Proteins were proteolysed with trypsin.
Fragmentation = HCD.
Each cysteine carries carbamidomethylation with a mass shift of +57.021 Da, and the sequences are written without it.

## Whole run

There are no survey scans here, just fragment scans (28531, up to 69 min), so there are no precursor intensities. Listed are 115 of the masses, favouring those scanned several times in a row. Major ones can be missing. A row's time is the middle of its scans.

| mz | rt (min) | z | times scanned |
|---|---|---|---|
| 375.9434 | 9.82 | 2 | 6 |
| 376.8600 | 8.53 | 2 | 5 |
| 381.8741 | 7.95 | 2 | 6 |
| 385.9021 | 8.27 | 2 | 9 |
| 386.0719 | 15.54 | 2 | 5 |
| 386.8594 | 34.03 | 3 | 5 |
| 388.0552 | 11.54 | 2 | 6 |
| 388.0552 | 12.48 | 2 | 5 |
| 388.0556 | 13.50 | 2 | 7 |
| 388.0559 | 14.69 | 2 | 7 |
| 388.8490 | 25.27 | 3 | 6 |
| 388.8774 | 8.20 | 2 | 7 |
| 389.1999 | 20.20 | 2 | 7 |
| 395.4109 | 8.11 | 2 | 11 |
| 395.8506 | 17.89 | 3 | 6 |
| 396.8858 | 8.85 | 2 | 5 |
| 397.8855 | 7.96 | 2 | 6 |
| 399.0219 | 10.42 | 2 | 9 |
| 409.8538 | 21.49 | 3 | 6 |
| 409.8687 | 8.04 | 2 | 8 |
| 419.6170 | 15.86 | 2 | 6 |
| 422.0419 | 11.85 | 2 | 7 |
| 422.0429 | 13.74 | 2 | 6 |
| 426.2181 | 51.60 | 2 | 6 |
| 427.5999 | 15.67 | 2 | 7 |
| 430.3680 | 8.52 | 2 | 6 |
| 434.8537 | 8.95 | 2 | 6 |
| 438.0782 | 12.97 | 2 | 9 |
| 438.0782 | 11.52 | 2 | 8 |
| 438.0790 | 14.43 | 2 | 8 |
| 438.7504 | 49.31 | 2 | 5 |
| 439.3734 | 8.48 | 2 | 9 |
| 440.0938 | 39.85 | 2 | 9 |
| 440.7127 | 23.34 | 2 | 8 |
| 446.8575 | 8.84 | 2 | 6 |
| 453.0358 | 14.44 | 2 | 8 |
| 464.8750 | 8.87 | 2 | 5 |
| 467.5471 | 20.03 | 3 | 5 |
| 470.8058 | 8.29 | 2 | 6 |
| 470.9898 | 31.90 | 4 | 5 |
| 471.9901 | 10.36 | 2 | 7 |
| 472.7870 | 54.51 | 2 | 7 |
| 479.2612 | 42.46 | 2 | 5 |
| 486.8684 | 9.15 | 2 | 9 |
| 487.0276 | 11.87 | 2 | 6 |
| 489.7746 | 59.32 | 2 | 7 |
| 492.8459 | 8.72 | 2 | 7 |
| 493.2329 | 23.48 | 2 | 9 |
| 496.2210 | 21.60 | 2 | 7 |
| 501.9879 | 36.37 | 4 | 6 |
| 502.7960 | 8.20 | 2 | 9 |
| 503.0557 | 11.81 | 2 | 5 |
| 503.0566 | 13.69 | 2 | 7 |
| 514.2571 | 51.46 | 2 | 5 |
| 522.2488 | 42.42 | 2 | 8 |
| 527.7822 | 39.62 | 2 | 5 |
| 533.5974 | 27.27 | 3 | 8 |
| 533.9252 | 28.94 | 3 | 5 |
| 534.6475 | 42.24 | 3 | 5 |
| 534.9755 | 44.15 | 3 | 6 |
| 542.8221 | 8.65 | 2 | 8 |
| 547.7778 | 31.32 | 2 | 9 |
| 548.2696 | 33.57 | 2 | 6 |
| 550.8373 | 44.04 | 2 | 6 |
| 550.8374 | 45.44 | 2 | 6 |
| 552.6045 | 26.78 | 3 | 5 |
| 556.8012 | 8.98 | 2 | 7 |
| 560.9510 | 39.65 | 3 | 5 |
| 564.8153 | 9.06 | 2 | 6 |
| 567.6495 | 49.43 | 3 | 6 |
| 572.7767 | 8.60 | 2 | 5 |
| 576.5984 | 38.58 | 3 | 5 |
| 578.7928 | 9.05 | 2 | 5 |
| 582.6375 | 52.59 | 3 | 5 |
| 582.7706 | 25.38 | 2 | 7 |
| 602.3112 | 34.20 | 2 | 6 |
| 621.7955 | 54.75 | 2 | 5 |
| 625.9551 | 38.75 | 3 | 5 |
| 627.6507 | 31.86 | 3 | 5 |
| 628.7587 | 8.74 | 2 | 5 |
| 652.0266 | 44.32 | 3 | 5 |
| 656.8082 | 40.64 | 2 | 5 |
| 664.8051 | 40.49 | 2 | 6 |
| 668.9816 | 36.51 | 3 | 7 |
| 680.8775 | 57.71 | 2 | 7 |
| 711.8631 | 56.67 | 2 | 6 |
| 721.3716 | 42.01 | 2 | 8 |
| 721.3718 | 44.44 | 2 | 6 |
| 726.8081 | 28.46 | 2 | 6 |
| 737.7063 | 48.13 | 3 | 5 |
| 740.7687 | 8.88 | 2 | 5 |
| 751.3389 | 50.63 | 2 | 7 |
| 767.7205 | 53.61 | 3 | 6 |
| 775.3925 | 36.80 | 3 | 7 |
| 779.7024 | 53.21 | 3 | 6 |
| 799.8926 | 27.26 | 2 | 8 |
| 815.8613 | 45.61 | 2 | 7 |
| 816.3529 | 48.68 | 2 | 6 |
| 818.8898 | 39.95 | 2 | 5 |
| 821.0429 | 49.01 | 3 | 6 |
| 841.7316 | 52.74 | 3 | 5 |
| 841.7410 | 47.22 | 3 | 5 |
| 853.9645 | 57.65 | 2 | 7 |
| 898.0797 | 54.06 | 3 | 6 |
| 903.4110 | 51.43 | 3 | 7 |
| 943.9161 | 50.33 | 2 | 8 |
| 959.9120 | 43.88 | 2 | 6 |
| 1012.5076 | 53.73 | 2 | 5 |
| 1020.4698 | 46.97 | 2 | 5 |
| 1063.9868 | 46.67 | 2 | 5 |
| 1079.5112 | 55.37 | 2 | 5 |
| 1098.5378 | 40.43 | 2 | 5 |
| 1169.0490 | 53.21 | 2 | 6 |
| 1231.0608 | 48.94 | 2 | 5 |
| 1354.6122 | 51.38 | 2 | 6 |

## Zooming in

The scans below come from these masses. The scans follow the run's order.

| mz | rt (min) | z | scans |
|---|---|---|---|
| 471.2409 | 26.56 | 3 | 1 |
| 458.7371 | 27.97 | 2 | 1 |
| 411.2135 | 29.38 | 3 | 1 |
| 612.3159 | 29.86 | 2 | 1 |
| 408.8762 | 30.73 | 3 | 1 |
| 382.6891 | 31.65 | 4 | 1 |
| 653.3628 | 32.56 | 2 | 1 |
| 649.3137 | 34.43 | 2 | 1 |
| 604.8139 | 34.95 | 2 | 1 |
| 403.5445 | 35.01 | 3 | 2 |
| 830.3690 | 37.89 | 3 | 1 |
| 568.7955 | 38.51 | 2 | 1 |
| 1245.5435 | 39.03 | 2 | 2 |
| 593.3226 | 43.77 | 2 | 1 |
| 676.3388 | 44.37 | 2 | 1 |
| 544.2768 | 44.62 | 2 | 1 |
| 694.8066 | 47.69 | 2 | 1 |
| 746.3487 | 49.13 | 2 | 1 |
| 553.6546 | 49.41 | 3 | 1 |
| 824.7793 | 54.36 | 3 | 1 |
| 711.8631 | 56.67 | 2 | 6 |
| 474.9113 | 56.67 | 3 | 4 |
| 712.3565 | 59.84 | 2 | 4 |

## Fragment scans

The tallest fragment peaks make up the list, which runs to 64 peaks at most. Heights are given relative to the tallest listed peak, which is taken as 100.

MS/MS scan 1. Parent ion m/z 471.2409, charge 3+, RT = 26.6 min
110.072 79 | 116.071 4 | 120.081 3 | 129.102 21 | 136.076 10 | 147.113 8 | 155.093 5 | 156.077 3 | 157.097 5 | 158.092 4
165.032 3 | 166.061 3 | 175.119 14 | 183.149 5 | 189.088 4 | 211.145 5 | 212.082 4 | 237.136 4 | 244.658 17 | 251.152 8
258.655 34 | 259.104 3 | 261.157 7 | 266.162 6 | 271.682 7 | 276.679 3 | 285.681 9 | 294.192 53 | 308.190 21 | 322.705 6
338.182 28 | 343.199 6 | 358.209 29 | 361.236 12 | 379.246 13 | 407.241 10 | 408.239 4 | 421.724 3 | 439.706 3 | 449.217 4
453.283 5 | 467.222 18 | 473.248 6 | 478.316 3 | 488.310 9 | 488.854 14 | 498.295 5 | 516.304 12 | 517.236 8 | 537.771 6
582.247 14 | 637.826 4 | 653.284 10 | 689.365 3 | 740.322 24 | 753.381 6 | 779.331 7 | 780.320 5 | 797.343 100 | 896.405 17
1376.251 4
Hits: {"HKLHVGSADEYR": "99%"}
Ion assignments: 797.34 y7, 110.07 immonium H, 258.66 b4 2+, 338.18 y2, 740.32 y6, 308.19 b5 2+, 129.10 int VG-CO, 467.22 y3, 896.41 y8, 175.12 y1, 582.25 y4, 379.25 b3, 361.24 b3-H2O, 516.30 b4, 653.28 y5, 407.24 int LHVG, 136.08 immonium Y, 488.31 a4, 251.15 int LH, 517.24 y9 2+, 779.33 y7-H2O, 537.77 b10 2+, 473.25 b9 2+, 266.16 b2, 780.32 y7-NH3, 498.30 b4-H2O, 157.10 int VG, 158.09 y1-NH3, 449.22 y3-H2O, 237.14 int HV, 637.83 y11 2+, 478.32 int KLHV, 439.71 y8-H2O 2+

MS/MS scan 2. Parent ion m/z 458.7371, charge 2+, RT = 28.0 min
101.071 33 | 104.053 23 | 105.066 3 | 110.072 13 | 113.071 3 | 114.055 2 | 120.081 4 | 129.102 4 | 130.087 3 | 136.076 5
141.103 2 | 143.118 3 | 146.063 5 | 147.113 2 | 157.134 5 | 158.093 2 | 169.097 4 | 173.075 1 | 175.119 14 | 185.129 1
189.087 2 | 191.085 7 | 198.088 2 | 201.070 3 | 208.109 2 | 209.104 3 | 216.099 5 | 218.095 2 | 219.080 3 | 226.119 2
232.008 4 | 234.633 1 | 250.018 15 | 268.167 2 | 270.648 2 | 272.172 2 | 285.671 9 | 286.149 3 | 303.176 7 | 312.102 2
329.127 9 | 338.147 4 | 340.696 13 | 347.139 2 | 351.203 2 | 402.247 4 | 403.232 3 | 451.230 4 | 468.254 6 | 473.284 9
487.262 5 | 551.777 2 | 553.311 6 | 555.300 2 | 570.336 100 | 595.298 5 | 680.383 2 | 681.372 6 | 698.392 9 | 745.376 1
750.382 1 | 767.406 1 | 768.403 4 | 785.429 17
Hits: {"MSQPAVQR": "99%"}
Ion assignments: 570.34 y5, 101.07 immonium Q, 104.05 immonium M, 785.43 y7, 175.12 y1, 473.28 y4, 285.67 y5 2+, 329.13 b3-H2O, 698.39 y6, 303.18 y2, 191.09 a2, 681.37 y6-NH3, 553.31 y5-NH3, 216.10 int SQ, 402.25 y3, 169.10 int PA, 768.40 y7-NH3, 219.08 b2, 286.15 y2-NH3, 201.07 b2-H2O, 158.09 y1-NH3, 141.10 int PA-CO, 347.14 b3, 198.09 int SQ-H2O, 226.12 int QP, 268.17 int PAV

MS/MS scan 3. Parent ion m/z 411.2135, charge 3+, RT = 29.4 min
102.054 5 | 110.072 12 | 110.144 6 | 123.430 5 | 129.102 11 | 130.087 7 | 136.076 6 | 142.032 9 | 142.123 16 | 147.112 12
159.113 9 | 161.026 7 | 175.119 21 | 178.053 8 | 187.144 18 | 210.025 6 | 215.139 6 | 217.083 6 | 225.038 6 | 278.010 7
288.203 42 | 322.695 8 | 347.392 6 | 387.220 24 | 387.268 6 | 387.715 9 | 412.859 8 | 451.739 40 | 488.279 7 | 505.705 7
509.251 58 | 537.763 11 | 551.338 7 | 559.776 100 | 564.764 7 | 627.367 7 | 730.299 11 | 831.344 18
Hits: {"LTDEERAEIR": "99%"}
Ion assignments: 559.78 y9 2+, 509.25 y8 2+, 288.20 y2, 451.74 y7 2+, 387.22 y6 2+, 175.12 y1, 187.14 a2, 322.70 y5 2+, 488.28 y4, 215.14 b2, 217.08 int TD, 102.05 immonium E

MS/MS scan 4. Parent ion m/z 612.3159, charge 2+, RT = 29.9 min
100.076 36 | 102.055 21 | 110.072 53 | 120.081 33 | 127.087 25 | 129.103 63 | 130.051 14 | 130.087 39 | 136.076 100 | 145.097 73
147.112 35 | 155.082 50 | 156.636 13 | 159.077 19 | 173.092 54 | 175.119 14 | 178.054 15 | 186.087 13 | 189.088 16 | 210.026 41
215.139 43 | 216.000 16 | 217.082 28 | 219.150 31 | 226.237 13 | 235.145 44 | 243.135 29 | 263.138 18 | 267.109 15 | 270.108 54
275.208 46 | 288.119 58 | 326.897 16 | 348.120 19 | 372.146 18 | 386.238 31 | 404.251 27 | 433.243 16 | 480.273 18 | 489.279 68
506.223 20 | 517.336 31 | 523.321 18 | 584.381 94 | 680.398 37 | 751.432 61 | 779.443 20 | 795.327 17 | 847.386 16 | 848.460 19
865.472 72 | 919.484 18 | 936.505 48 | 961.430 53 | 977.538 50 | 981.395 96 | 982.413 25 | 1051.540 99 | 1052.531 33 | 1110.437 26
Hits: {"ATDANAYLEKK": "99%"}
Ion assignments: 136.08 immonium Y, 1051.54 y9, 145.10 a2, 865.47 y7, 129.10 y1-H2O, 751.43 y6, 288.12 b3, 270.11 b3-H2O, 173.09 b2, 155.08 b2-H2O, 936.51 y8, 275.21 y2, 215.14 int LE-CO, 130.09 y1-NH3, 680.40 y5, 147.11 y1, 386.24 y3-H2O, 517.34 y4, 243.14 int LE, 217.08 int TD, 404.25 y3, 102.06 immonium E, 848.46 y7-NH3, 919.48 y8-NH3, 433.24 y7 2+, 189.09 int TD-CO, 186.09 int AN

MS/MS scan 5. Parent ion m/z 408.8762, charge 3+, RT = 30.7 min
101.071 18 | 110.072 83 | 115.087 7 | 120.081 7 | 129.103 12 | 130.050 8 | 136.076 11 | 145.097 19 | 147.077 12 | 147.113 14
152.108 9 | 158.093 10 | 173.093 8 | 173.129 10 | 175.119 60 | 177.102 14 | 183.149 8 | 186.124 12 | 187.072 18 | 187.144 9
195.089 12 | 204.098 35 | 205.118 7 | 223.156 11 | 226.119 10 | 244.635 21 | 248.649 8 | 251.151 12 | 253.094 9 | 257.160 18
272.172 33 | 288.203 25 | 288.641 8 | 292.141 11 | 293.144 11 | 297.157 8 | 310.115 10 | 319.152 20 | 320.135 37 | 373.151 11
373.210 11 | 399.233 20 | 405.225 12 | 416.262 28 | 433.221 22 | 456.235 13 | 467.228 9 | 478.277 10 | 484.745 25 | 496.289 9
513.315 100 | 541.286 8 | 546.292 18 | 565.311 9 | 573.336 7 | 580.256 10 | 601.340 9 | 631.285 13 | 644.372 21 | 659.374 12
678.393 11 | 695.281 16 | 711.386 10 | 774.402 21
Hits: {"QAHLM[Oxidation]DPQLR": "90%"}
Ion assignments: 513.32 y4, 110.07 immonium H, 175.12 y1, 320.14 b3-NH3, 416.26 y3, 288.20 y2, 433.22 b4-NH3, 319.15 b3-H2O, 399.23 y3-NH3, 257.16 y4 2+, 101.07 a1, 695.28 b6-NH3, 251.15 int HL, 223.16 int HL-CO, 226.12 int PQ, 158.09 y1-NH3, 580.26 b5-NH3, 496.29 y4-NH3, 248.65 y4-NH3 2+

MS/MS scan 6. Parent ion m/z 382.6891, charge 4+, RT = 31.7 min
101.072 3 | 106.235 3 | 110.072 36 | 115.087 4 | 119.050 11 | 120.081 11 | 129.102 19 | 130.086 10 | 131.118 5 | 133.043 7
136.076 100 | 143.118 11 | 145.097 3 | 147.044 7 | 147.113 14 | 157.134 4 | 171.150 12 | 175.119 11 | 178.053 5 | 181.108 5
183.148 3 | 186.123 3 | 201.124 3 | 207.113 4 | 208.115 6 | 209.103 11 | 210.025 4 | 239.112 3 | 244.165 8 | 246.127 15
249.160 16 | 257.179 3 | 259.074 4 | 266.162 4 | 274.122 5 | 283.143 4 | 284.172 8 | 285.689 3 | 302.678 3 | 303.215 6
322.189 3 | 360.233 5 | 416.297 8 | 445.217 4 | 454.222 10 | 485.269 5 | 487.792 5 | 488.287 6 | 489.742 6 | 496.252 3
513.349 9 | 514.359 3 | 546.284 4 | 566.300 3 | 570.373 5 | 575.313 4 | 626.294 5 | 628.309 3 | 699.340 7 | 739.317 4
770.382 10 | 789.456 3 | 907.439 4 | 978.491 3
Hits: {"YLCLAHAADQTHK": "99%"}
Ion assignments: 136.08 immonium Y, 110.07 immonium H, 129.10 y1-H2O, 249.16 a2, 246.13 int LC-CO, 147.11 y1, 209.10 int AH, 770.38 y7, 130.09 y1-NH3, 454.22 y8 2+, 284.17 y2, 699.34 y6, 133.04 immonium C(cam), 489.74 y9 2+, 626.29 y11 2+, 181.11 int AH-CO, 274.12 int LC, 546.28 y10 2+, 266.16 y2-H2O, 445.22 y8-H2O 2+, 907.44 y8, 322.19 int LAH, 628.31 y5, 239.11 int TH, 978.49 y9, 101.07 immonium Q, 496.25 y4-NH3

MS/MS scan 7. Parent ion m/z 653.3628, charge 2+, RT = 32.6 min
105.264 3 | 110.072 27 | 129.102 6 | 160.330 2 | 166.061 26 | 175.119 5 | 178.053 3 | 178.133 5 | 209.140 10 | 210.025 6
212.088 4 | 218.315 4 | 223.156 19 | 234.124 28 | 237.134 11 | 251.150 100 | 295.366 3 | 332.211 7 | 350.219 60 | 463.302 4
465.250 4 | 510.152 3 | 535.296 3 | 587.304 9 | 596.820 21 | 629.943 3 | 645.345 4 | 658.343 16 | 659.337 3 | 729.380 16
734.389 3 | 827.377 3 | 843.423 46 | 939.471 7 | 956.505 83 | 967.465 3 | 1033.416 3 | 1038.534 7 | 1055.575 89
Hits: {"LHVINAAHQFR": "99%"}
Ion assignments: 251.15 b2, 1055.58 y9, 956.51 y8, 350.22 b3, 843.42 y7, 110.07 immonium H, 596.82 y10 2+, 223.16 a2, 729.38 y6, 658.34 y5, 237.13 int HV, 209.14 int HV-CO, 587.30 y4, 332.21 b3-H2O, 175.12 y1, 463.30 b4

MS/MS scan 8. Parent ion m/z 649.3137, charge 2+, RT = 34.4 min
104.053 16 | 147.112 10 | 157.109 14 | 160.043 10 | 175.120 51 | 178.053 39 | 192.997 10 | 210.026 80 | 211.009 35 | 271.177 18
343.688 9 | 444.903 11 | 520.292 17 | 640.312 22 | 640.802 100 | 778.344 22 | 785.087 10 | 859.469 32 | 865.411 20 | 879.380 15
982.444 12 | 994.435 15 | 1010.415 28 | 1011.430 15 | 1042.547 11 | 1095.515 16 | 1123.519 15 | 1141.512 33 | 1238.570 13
Hits: {"RFESEETMIR": "99%"}
Ion assignments: 640.80 prec-NH3 2+, 175.12 y1, 1141.51 y9, 1010.42 b8, 778.34 b6, 640.31 prec-H2O 2+, 865.41 y7, 271.18 y2-NH3, 520.29 y4, 1095.52 a9, 104.05 immonium M, 994.44 y8, 879.38 b7, 1123.52 b9, 157.11 y1-H2O

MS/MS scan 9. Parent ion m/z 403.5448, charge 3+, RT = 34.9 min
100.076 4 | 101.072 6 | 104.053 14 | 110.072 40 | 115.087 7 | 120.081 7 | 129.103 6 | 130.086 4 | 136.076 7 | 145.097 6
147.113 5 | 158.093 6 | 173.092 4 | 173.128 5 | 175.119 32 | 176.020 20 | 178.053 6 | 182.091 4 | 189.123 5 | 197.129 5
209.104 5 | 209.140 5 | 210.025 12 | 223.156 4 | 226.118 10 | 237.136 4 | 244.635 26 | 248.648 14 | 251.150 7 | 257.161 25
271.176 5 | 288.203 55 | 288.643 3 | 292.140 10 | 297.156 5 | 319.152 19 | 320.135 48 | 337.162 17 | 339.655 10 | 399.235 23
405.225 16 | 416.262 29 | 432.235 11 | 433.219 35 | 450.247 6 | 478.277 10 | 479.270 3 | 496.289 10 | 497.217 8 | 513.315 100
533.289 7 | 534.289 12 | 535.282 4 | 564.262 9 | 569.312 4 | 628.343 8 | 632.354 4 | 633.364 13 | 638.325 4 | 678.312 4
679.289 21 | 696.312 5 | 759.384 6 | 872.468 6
Relative to scan 5, this peptide measures about 15.99 Da lighter. The peaks in common include scan 5's y1, y2, y3, y4 and y4 2+.
Hits: {"QAHLMDPQLR": "99%"}
Ion assignments: 513.32 y4, 288.20 y2, 320.14 b3-NH3, 110.07 immonium H, 433.22 b4-NH3, 175.12 y1, 416.26 y3, 257.16 y4 2+, 399.24 y3-NH3, 679.29 b6-NH3, 319.15 b3-H2O, 337.16 b3, 104.05 immonium M, 248.65 y4-NH3 2+, 432.24 b4-H2O, 226.12 int PQ, 496.29 y4-NH3, 339.66 b6-H2O 2+, 564.26 b5-NH3, 628.34 y5, 497.22 int HLMD, 251.15 int HL, 158.09 y1-NH3, 872.47 y7, 450.25 b4, 759.38 y6, 101.07 a1, 209.10 int AH, 271.18 y2-NH3, 696.31 b6, 223.16 int HL-CO, 182.09 b2-H2O

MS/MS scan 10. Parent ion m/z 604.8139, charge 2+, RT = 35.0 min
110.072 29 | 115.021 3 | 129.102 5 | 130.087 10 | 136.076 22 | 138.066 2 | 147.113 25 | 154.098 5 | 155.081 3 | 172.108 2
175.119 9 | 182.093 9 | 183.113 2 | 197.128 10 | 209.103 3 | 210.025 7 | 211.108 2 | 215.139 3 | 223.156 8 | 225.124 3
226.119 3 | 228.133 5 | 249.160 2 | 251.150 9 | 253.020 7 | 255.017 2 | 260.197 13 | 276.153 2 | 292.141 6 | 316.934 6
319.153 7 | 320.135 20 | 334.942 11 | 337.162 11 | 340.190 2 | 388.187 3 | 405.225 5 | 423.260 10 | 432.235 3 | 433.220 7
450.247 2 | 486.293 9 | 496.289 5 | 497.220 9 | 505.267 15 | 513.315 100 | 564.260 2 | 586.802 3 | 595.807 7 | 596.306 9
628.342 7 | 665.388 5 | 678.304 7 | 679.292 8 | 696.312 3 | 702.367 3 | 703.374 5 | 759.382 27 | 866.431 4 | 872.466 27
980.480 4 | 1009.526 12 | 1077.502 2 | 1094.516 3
Same neutral mass as scan 9, at another charge and at about the same time. Shared peaks include that scan's b3, b4, b6, y1, y4, y5, y6 and y7.
Hits: {"QAHLMDPQLR": "99%"}
Ion assignments: 513.32 y4, 110.07 immonium H, 872.47 y7, 759.38 y6, 320.14 b3-NH3, 505.27 y8 2+, 1009.53 y8, 337.16 b3, 251.15 int HL, 175.12 y1, 182.09 b2-H2O, 497.22 int HLMD, 596.31 prec-NH3 2+, 679.29 b6-NH3, 223.16 int HL-CO, 595.81 prec-H2O 2+, 319.15 b3-H2O, 433.22 b4-NH3, 678.30 b6-H2O, 628.34 y5, 496.29 y4-NH3, 226.12 int PQ, 696.31 b6, 432.24 b4-H2O, 209.10 int AH, 172.11 a2, 564.26 b5-NH3, 450.25 b4

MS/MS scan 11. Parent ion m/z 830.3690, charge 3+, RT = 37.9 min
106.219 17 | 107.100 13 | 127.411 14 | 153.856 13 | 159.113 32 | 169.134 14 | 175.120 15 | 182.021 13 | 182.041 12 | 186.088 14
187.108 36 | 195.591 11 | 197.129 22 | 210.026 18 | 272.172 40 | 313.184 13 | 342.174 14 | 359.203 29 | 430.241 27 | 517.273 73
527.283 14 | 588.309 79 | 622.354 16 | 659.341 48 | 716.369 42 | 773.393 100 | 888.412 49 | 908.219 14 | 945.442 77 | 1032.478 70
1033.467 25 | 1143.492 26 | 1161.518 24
Hits: {"SVGSPVLNGCGDGGAESGDGGAASASPR": "99%"}
Ion assignments: 773.39 y9, 588.31 y6, 945.44 y11, 517.27 y5, 1032.48 y12, 888.41 y10, 659.34 y7, 716.37 y8, 272.17 y2, 187.11 b2, 159.11 a2, 359.20 y3, 430.24 y4, 1143.49 b12, 1161.52 y13, 197.13 int PV, 622.35 b7-H2O, 175.12 y1, 169.13 int PV-CO, 527.28 b6, 342.17 y3-NH3, 186.09 int GGA

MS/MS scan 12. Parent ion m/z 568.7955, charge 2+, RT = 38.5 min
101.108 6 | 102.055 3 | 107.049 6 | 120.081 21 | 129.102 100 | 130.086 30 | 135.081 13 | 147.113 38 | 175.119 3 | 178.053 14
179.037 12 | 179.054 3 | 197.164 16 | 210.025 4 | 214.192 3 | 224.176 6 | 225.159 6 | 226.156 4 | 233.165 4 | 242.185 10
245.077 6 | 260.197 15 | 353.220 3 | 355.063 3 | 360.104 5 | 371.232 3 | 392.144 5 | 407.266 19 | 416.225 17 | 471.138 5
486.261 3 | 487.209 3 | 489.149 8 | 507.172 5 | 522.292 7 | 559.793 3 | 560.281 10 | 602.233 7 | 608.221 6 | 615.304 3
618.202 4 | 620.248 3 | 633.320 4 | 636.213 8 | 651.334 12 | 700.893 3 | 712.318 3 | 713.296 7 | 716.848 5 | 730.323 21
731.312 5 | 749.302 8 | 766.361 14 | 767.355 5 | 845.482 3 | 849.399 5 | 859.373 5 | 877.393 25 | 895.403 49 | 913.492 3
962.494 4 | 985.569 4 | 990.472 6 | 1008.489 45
Hits: {"KLEDEDFLK": "99%"}
Ion assignments: 129.10 y1-H2O, 895.40 y7, 1008.49 y8, 147.11 y1, 130.09 y1-NH3, 877.39 b7, 730.32 b6, 120.08 immonium F, 407.27 y3, 260.20 y2, 766.36 y6, 651.33 y5, 560.28 prec-NH3 2+, 242.19 b2, 489.15 int EDED, 713.30 b6-NH3, 522.29 y4, 101.11 a1, 990.47 b8, 224.18 b2-H2O, 225.16 b2-NH3, 245.08 int ED, 360.10 int DED, 392.14 int EDF, 849.40 a7, 507.17 int DEDF, 633.32 y5-H2O, 615.30 b5, 371.23 b3, 712.32 b6-H2O, 486.26 b4, 102.06 immonium E, 559.79 prec-H2O 2+, 214.19 a2, 353.22 b3-H2O

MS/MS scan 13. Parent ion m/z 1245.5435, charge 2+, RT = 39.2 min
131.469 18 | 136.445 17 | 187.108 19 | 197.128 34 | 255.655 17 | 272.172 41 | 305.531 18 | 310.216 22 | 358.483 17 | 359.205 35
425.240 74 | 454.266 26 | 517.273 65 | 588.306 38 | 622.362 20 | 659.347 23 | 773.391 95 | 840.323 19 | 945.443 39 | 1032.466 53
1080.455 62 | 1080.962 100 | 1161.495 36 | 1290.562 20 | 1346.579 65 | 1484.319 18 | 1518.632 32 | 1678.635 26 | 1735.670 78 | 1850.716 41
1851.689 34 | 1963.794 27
Relative to scan 11, this peptide measures about 0.99 Da heavier. Shared peaks include scan 11's y3, y5, y6, y7, y9, y11, y12 and y13.
Hits: {"SVGSPVLN[Deamidated]GCGDGGAESGDGGAASASPR": "99%"}
Ion assignments: 1080.96 y24 2+ M+1, 773.39 y9, 1735.67 y20, 425.24 int PVLN[Deamidated], 517.27 y5, 1346.58 y16, 1080.46 y24 2+, 1032.47 y12, 272.17 y2, 1850.72 y21, 945.44 y11, 588.31 y6, 1161.50 y13, 359.21 y3, 197.13 int PV, 1518.63 y18, 1963.79 y22, 659.35 y7, 622.36 b7-H2O, 187.11 b2

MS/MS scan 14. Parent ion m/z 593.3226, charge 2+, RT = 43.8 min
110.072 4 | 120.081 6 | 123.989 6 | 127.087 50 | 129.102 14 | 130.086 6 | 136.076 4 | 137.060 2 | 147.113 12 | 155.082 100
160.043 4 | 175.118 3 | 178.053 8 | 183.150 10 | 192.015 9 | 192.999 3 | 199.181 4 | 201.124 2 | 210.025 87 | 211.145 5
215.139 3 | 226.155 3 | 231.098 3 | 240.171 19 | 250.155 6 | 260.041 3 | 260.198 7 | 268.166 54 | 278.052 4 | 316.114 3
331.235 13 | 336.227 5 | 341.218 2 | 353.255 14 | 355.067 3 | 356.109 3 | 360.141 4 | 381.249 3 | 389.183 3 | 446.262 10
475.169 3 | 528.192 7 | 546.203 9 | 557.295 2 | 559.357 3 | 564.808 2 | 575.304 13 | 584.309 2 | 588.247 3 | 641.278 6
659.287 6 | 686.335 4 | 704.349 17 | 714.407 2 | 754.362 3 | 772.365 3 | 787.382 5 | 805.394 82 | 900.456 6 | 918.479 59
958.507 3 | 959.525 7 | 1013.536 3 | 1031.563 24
Hits: {"GPLLTEEDALK": "99%"}
Ion assignments: 155.08 b2, 805.39 y7, 918.48 y8, 268.17 b3, 127.09 a2, 1031.56 y9, 240.17 a3, 704.35 y6, 353.26 a4, 129.10 y1-H2O, 575.30 y5, 331.24 y3, 147.11 y1, 183.15 int PL-CO, 446.26 y4, 260.20 y2, 130.09 y1-NH3, 250.16 b3-H2O, 211.15 int PL, 787.38 y7-H2O, 360.14 int TEE, 686.34 y6-H2O, 475.17 int TEED, 215.14 int LT, 381.25 b4, 231.10 int TE, 316.11 int EDA, 564.81 y10 2+, 557.30 y5-H2O

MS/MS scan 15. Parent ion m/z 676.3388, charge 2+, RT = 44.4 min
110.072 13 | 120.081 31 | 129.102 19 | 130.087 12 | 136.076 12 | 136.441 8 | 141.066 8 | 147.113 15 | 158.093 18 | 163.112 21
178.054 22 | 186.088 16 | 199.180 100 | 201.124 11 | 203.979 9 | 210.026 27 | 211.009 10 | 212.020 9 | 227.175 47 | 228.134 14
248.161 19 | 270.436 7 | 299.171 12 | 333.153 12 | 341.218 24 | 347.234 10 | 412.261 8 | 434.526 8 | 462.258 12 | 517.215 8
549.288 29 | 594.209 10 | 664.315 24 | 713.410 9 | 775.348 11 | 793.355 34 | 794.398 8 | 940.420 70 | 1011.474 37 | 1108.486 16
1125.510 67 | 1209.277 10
Hits: {"ILNAFEDSDVTK": "99%"}
Ion assignments: 199.18 a2, 940.42 y8, 1125.51 y10, 227.18 b2, 1011.47 y9, 793.36 y7, 120.08 immonium F, 549.29 y5, 341.22 b3, 664.32 y6, 129.10 y1-H2O, 248.16 y2, 158.09 int NA-CO, 1108.49 y10-NH3, 186.09 int NA, 147.11 y1, 228.13 int LN, 130.09 y1-NH3, 462.26 y4, 299.17 int LNA, 333.15 int NAF, 201.12 int VT, 775.35 y7-H2O, 347.23 y3, 412.26 b4

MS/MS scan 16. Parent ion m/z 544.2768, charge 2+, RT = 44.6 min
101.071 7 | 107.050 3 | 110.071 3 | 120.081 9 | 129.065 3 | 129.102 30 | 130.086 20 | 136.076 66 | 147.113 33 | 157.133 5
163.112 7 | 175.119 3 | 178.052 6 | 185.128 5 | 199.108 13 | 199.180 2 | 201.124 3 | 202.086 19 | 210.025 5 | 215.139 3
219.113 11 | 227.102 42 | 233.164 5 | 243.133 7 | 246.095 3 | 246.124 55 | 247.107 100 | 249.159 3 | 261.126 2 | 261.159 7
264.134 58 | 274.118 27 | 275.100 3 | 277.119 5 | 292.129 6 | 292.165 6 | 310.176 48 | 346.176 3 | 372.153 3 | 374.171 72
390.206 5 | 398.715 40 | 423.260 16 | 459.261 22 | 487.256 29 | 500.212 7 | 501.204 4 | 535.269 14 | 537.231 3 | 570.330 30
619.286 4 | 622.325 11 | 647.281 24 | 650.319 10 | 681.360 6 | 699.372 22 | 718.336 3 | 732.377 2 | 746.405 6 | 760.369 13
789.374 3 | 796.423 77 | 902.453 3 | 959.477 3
Hits: {"QYPEFIYK": "99%"}
Ion assignments: 796.42 y6, 374.17 int PEF, 136.08 immonium Y, 264.13 a2, 310.18 y2, 227.10 int PE, 398.72 y6 2+, 147.11 y1, 570.33 y4, 129.10 y1-H2O, 487.26 int PEFI, 274.12 b2-H2O, 647.28 b5-H2O, 699.37 y5, 130.09 y1-NH3, 423.26 y3, 535.27 prec-H2O 2+, 199.11 int PE-CO, 760.37 b6-H2O, 650.32 int PEFIY, 120.08 immonium F, 500.21 b4-H2O, 101.07 a1, 261.16 int FI, 681.36 y5-H2O, 292.17 y2-H2O, 292.13 b2, 233.16 int FI-CO, 390.21 y6-NH3 2+, 277.12 int EF, 537.23 int YPEF, 372.15 b3-NH3, 275.10 b2-NH3

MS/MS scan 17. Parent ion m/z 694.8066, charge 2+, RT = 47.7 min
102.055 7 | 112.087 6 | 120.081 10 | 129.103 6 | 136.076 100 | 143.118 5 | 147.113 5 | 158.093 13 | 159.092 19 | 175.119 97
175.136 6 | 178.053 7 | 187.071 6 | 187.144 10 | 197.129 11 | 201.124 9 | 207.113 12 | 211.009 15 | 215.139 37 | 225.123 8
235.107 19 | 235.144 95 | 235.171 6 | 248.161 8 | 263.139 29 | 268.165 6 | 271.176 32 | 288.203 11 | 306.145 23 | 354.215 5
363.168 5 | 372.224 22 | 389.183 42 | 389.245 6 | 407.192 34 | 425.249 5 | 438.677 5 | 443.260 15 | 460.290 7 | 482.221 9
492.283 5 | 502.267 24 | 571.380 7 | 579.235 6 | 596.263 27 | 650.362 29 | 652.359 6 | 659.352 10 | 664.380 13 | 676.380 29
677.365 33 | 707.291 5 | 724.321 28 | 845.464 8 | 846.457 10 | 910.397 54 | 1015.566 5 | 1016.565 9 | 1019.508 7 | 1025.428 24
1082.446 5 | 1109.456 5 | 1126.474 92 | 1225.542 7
Hits: {"YVTDWQNCFR": "99%"}
Ion assignments: 136.08 immonium Y, 175.12 y1, 235.14 a2, 1126.47 y8, 910.40 y6, 263.14 b2, 724.32 y5, 596.26 y4, 1025.43 y7, 159.09 immonium W, 158.09 y1-NH3, 120.08 immonium F, 482.22 y3, 201.12 int VT, 1225.54 y9, 579.24 y4-NH3, 112.09 immonium R-NH3, 707.29 y5-NH3, 1109.46 y8-NH3

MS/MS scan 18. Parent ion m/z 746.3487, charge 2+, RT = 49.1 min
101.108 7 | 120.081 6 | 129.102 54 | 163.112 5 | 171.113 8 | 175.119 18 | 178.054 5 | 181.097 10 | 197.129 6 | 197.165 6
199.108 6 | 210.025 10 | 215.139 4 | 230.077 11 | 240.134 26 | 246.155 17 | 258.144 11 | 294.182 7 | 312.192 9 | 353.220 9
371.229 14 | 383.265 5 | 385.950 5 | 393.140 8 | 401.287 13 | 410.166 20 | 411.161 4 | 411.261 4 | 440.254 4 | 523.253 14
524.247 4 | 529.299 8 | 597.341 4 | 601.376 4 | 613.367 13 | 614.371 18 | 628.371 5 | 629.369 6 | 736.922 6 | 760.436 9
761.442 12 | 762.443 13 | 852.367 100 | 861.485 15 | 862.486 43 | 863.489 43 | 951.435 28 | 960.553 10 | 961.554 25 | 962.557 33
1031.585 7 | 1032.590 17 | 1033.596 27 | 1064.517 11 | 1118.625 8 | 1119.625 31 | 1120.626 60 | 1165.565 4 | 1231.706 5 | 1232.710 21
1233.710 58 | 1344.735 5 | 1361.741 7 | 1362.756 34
Hits: {"DNPTLVPSCFDAR": "99%"}
Ion assignments: 852.37 y7, 951.44 y8, 410.17 b4-H2O, 175.12 y1, 246.16 y2, 523.25 b5-H2O, 230.08 b2, 1064.52 y9, 312.19 int PTL, 294.18 int PTL-H2O, 120.08 immonium F, 524.25 y9-NH3 2+, 1165.57 y10, 411.26 int PTLV
Likely interfering peptide: KELSAVTFPDIIR [z=2] - 258.14 b2, 371.23 b3, 401.29 y3, 529.30 b5, 613.37 y5, 628.37 b6, 760.44 y6, 861.49 y7, 960.55 y8, 1031.59 y9, 1118.63 y10, 1231.71 y11

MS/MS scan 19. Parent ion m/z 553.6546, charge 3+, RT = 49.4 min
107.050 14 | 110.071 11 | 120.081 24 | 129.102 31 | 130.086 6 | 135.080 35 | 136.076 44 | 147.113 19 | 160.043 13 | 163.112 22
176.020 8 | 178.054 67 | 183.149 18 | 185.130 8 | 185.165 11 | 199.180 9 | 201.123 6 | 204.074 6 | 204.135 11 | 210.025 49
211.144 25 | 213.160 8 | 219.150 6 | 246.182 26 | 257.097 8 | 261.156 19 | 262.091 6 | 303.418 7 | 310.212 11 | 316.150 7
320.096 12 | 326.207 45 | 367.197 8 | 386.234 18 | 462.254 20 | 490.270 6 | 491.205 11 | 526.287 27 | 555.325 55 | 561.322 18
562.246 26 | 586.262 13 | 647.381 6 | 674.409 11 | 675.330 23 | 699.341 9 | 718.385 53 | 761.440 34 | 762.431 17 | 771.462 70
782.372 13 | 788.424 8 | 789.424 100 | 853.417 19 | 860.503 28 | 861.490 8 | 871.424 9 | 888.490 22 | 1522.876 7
Hits: {"RLAVDYAVPLVTDVK": "99%"}
Ion assignments: 789.42 b7, 771.46 y7, 555.33 b5, 718.39 b6, 136.08 immonium Y, 129.10 y1-H2O, 860.50 a8, 526.29 int PLVTD, 246.18 y2, 888.49 b8, 462.25 y4, 147.11 y1, 561.32 y5, 386.23 y7 2+, 310.21 int VPL, 674.41 y6, 316.15 int VTD, 130.09 y1-NH3
Likely interfering peptide: FHTEALTALLADDNK [z=3] - 261.16 y2, 562.25 y5, 586.26 b5, 675.33 y6, 699.34 b6

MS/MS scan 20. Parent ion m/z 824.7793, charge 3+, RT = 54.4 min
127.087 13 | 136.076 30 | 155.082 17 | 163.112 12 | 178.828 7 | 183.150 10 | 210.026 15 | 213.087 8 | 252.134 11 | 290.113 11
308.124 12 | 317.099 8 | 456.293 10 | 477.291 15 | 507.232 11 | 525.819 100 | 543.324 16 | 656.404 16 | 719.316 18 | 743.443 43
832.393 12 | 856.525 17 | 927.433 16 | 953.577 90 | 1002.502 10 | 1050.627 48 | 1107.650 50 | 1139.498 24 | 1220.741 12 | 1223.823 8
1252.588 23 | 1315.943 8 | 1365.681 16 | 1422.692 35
Hits: {"GSYLPTHGNPDLLGPPISLSPALR": "99%"}
Ion assignments: 525.82 y10 2+, 953.58 y9, 1107.65 y11, 1050.63 y10, 743.44 y7, 1422.69 b14, 136.08 immonium Y, 1139.50 b11, 1252.59 b12, 856.53 y8, 155.08 int GP, 543.32 y5, 656.40 y6, 1365.68 b13, 927.43 b9, 477.29 y9 2+, 127.09 int GP-CO, 1220.74 y12, 308.12 b3, 290.11 b3-H2O, 507.23 int PTHGN, 252.13 int GPP, 456.29 y4, 213.09 int PD

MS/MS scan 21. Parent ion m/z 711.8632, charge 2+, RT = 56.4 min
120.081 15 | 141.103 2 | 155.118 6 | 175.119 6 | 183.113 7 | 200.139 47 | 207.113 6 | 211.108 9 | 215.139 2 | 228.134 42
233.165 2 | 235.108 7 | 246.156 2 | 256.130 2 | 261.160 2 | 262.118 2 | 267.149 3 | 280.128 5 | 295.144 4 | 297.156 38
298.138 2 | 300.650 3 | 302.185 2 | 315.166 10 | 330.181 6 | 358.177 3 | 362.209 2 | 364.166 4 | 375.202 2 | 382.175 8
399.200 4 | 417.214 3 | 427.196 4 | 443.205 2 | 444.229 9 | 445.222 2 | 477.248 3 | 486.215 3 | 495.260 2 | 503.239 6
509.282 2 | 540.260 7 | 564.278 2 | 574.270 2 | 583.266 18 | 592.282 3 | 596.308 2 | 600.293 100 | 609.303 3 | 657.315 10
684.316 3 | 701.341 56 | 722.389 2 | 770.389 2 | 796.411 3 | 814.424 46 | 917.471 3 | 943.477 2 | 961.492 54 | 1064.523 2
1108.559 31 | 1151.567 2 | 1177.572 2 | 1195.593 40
Hits: {"NLSFFLTPPCAR": "99%"}
Ion assignments: 600.29 y5, 701.34 y6, 961.49 y8, 200.14 a2, 814.42 y7, 228.13 b2, 1195.59 y10, 297.16 b3-H2O, 1108.56 y9, 583.27 y5-NH3, 120.08 immonium F, 315.17 b3, 444.23 b4-H2O, 211.11 b2-NH3, 382.18 int SFF, 235.11 int SF, 175.12 y1, 503.24 y4, 207.11 int SF-CO, 295.14 int FF, 364.17 int SFF-H2O, 399.20 y7-NH3 2+, 609.30 b5, 796.41 y7-H2O, 486.22 y4-NH3, 267.15 int FF-CO, 684.32 y6-NH3, 592.28 b5-NH3, 261.16 int FL, 1177.57 b10, 722.39 b6, 495.26 int LSFF, 233.17 int FL-CO, 362.21 int FLT, 246.16 y2, 298.14 b3-NH3, 943.48 y8-H2O, 215.14 int LT

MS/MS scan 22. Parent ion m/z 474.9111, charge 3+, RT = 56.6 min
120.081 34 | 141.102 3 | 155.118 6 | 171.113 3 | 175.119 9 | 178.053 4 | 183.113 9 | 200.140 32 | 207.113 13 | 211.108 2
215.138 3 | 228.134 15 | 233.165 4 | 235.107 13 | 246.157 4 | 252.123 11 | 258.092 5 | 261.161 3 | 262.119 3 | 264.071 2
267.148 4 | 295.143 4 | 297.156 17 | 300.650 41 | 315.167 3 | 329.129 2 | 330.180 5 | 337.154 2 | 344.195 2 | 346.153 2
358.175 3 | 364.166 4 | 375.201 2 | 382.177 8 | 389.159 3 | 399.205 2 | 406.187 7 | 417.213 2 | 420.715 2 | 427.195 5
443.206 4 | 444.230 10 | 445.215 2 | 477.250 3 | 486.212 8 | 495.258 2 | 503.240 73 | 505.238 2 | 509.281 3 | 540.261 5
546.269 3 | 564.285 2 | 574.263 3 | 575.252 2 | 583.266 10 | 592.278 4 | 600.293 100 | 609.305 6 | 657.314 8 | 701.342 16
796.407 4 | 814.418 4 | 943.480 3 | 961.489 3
Same neutral mass as scan 21, at another charge and at about the same time. The peaks in common include scan 21's b5, y1, y2, y4, y5, y6, y7 and y8.
Hits: {"NLSFFLTPPCAR": "99%"}
Ion assignments: 600.29 y5, 503.24 y4, 300.65 y5 2+, 120.08 immonium F, 200.14 a2, 297.16 b3-H2O, 701.34 y6, 228.13 b2, 235.11 int SF, 207.11 int SF-CO, 252.12 y4 2+, 444.23 b4-H2O, 583.27 y5-NH3, 175.12 y1, 382.18 int SFF, 486.21 y4-NH3, 406.19 y3, 609.31 b5, 258.09 int PC, 246.16 y2, 267.15 int FF-CO, 364.17 int SFF-H2O, 592.28 b5-NH3, 796.41 y7-H2O, 814.42 y7, 295.14 int FF, 233.17 int FL-CO, 261.16 int FL, 315.17 b3, 943.48 y8-H2O, 215.14 int LT, 389.16 y3-NH3, 961.49 y8, 546.27 y9-NH3 2+, 329.13 int PCA, 399.21 y7-NH3 2+, 211.11 b2-NH3, 495.26 int LSFF

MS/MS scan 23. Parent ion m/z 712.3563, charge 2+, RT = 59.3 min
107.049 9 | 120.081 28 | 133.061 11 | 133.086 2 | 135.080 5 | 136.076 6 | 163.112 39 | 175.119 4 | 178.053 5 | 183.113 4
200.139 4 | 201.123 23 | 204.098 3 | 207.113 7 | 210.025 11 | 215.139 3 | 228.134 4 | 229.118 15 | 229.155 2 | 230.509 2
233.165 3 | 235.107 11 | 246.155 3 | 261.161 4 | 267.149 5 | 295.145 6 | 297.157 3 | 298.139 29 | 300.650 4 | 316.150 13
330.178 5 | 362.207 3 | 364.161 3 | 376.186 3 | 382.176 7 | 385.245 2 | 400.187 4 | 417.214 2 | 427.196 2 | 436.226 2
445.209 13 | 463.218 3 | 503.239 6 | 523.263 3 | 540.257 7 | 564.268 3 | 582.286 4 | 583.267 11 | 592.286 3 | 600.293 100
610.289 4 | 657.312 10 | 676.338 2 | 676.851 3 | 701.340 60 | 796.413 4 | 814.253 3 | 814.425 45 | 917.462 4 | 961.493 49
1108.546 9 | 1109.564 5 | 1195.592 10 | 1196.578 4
Relative to scan 21, this peptide measures about 0.99 Da heavier. The peaks in common include scan 21's y1, y2, y4, y5, y6, y7, y8 and y10. Moved by the same mass: scan 21's b2 to 229.12, b3 to 316.15, b5 to 610.29.
Hits: {"N[Deamidated]LSFFLTPPCAR": "99%"}
Ion assignments: 600.29 y5, 701.34 y6, 961.49 y8, 814.43 y7, 298.14 b3-H2O, 120.08 immonium F, 201.12 a2, 229.12 b2, 316.15 b3, 445.21 b4-H2O, 583.27 y5-NH3, 235.11 int SF, 1195.59 y10, 207.11 int SF-CO, 382.18 int SFF, 503.24 y4, 295.15 int FF, 267.15 int FF-CO, 261.16 int FL, 175.12 y1, 610.29 b5, 796.41 y7-H2O, 233.17 int FL-CO, 463.22 b4, 215.14 int LT, 246.16 y2, 362.21 int FLT

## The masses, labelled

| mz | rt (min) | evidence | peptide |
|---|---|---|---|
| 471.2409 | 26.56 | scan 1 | HKLHVGSADEYR |
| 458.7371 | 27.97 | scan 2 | MSQPAVQR |
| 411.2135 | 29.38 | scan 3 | LTDEERAEIR |
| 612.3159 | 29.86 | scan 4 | ATDANAYLEKK |
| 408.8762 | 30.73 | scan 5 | QAHLM[Oxidation]DPQLR |
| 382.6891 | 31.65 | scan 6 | YLCLAHAADQTHK |
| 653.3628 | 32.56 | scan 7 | LHVINAAHQFR |
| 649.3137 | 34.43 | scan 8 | RFESEETMIR |
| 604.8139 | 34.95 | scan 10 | QAHLMDPQLR |
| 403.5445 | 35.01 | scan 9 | QAHLMDPQLR |
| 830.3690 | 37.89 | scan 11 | SVGSPVLNGCGDGGAESGDGGAASASPR |
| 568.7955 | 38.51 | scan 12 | KLEDEDFLK |
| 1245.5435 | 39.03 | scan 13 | SVGSPVLN[Deamidated]GCGDGGAESGDGGAASASPR |
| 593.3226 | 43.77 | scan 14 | GPLLTEEDALK |
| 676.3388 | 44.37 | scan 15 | ILNAFEDSDVTK |
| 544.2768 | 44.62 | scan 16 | QYPEFIYK |
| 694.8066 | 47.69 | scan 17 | YVTDWQNCFR |
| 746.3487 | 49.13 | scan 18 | DNPTLVPSCFDAR |
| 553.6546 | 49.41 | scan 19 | RLAVDYAVPLVTDVK |
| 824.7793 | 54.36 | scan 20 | GSYLPTHGNPDLLGPPISLSPALR |
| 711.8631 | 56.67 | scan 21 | NLSFFLTPPCAR |
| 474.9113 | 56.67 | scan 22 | NLSFFLTPPCAR |
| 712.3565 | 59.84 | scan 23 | N[Deamidated]LSFFLTPPCAR |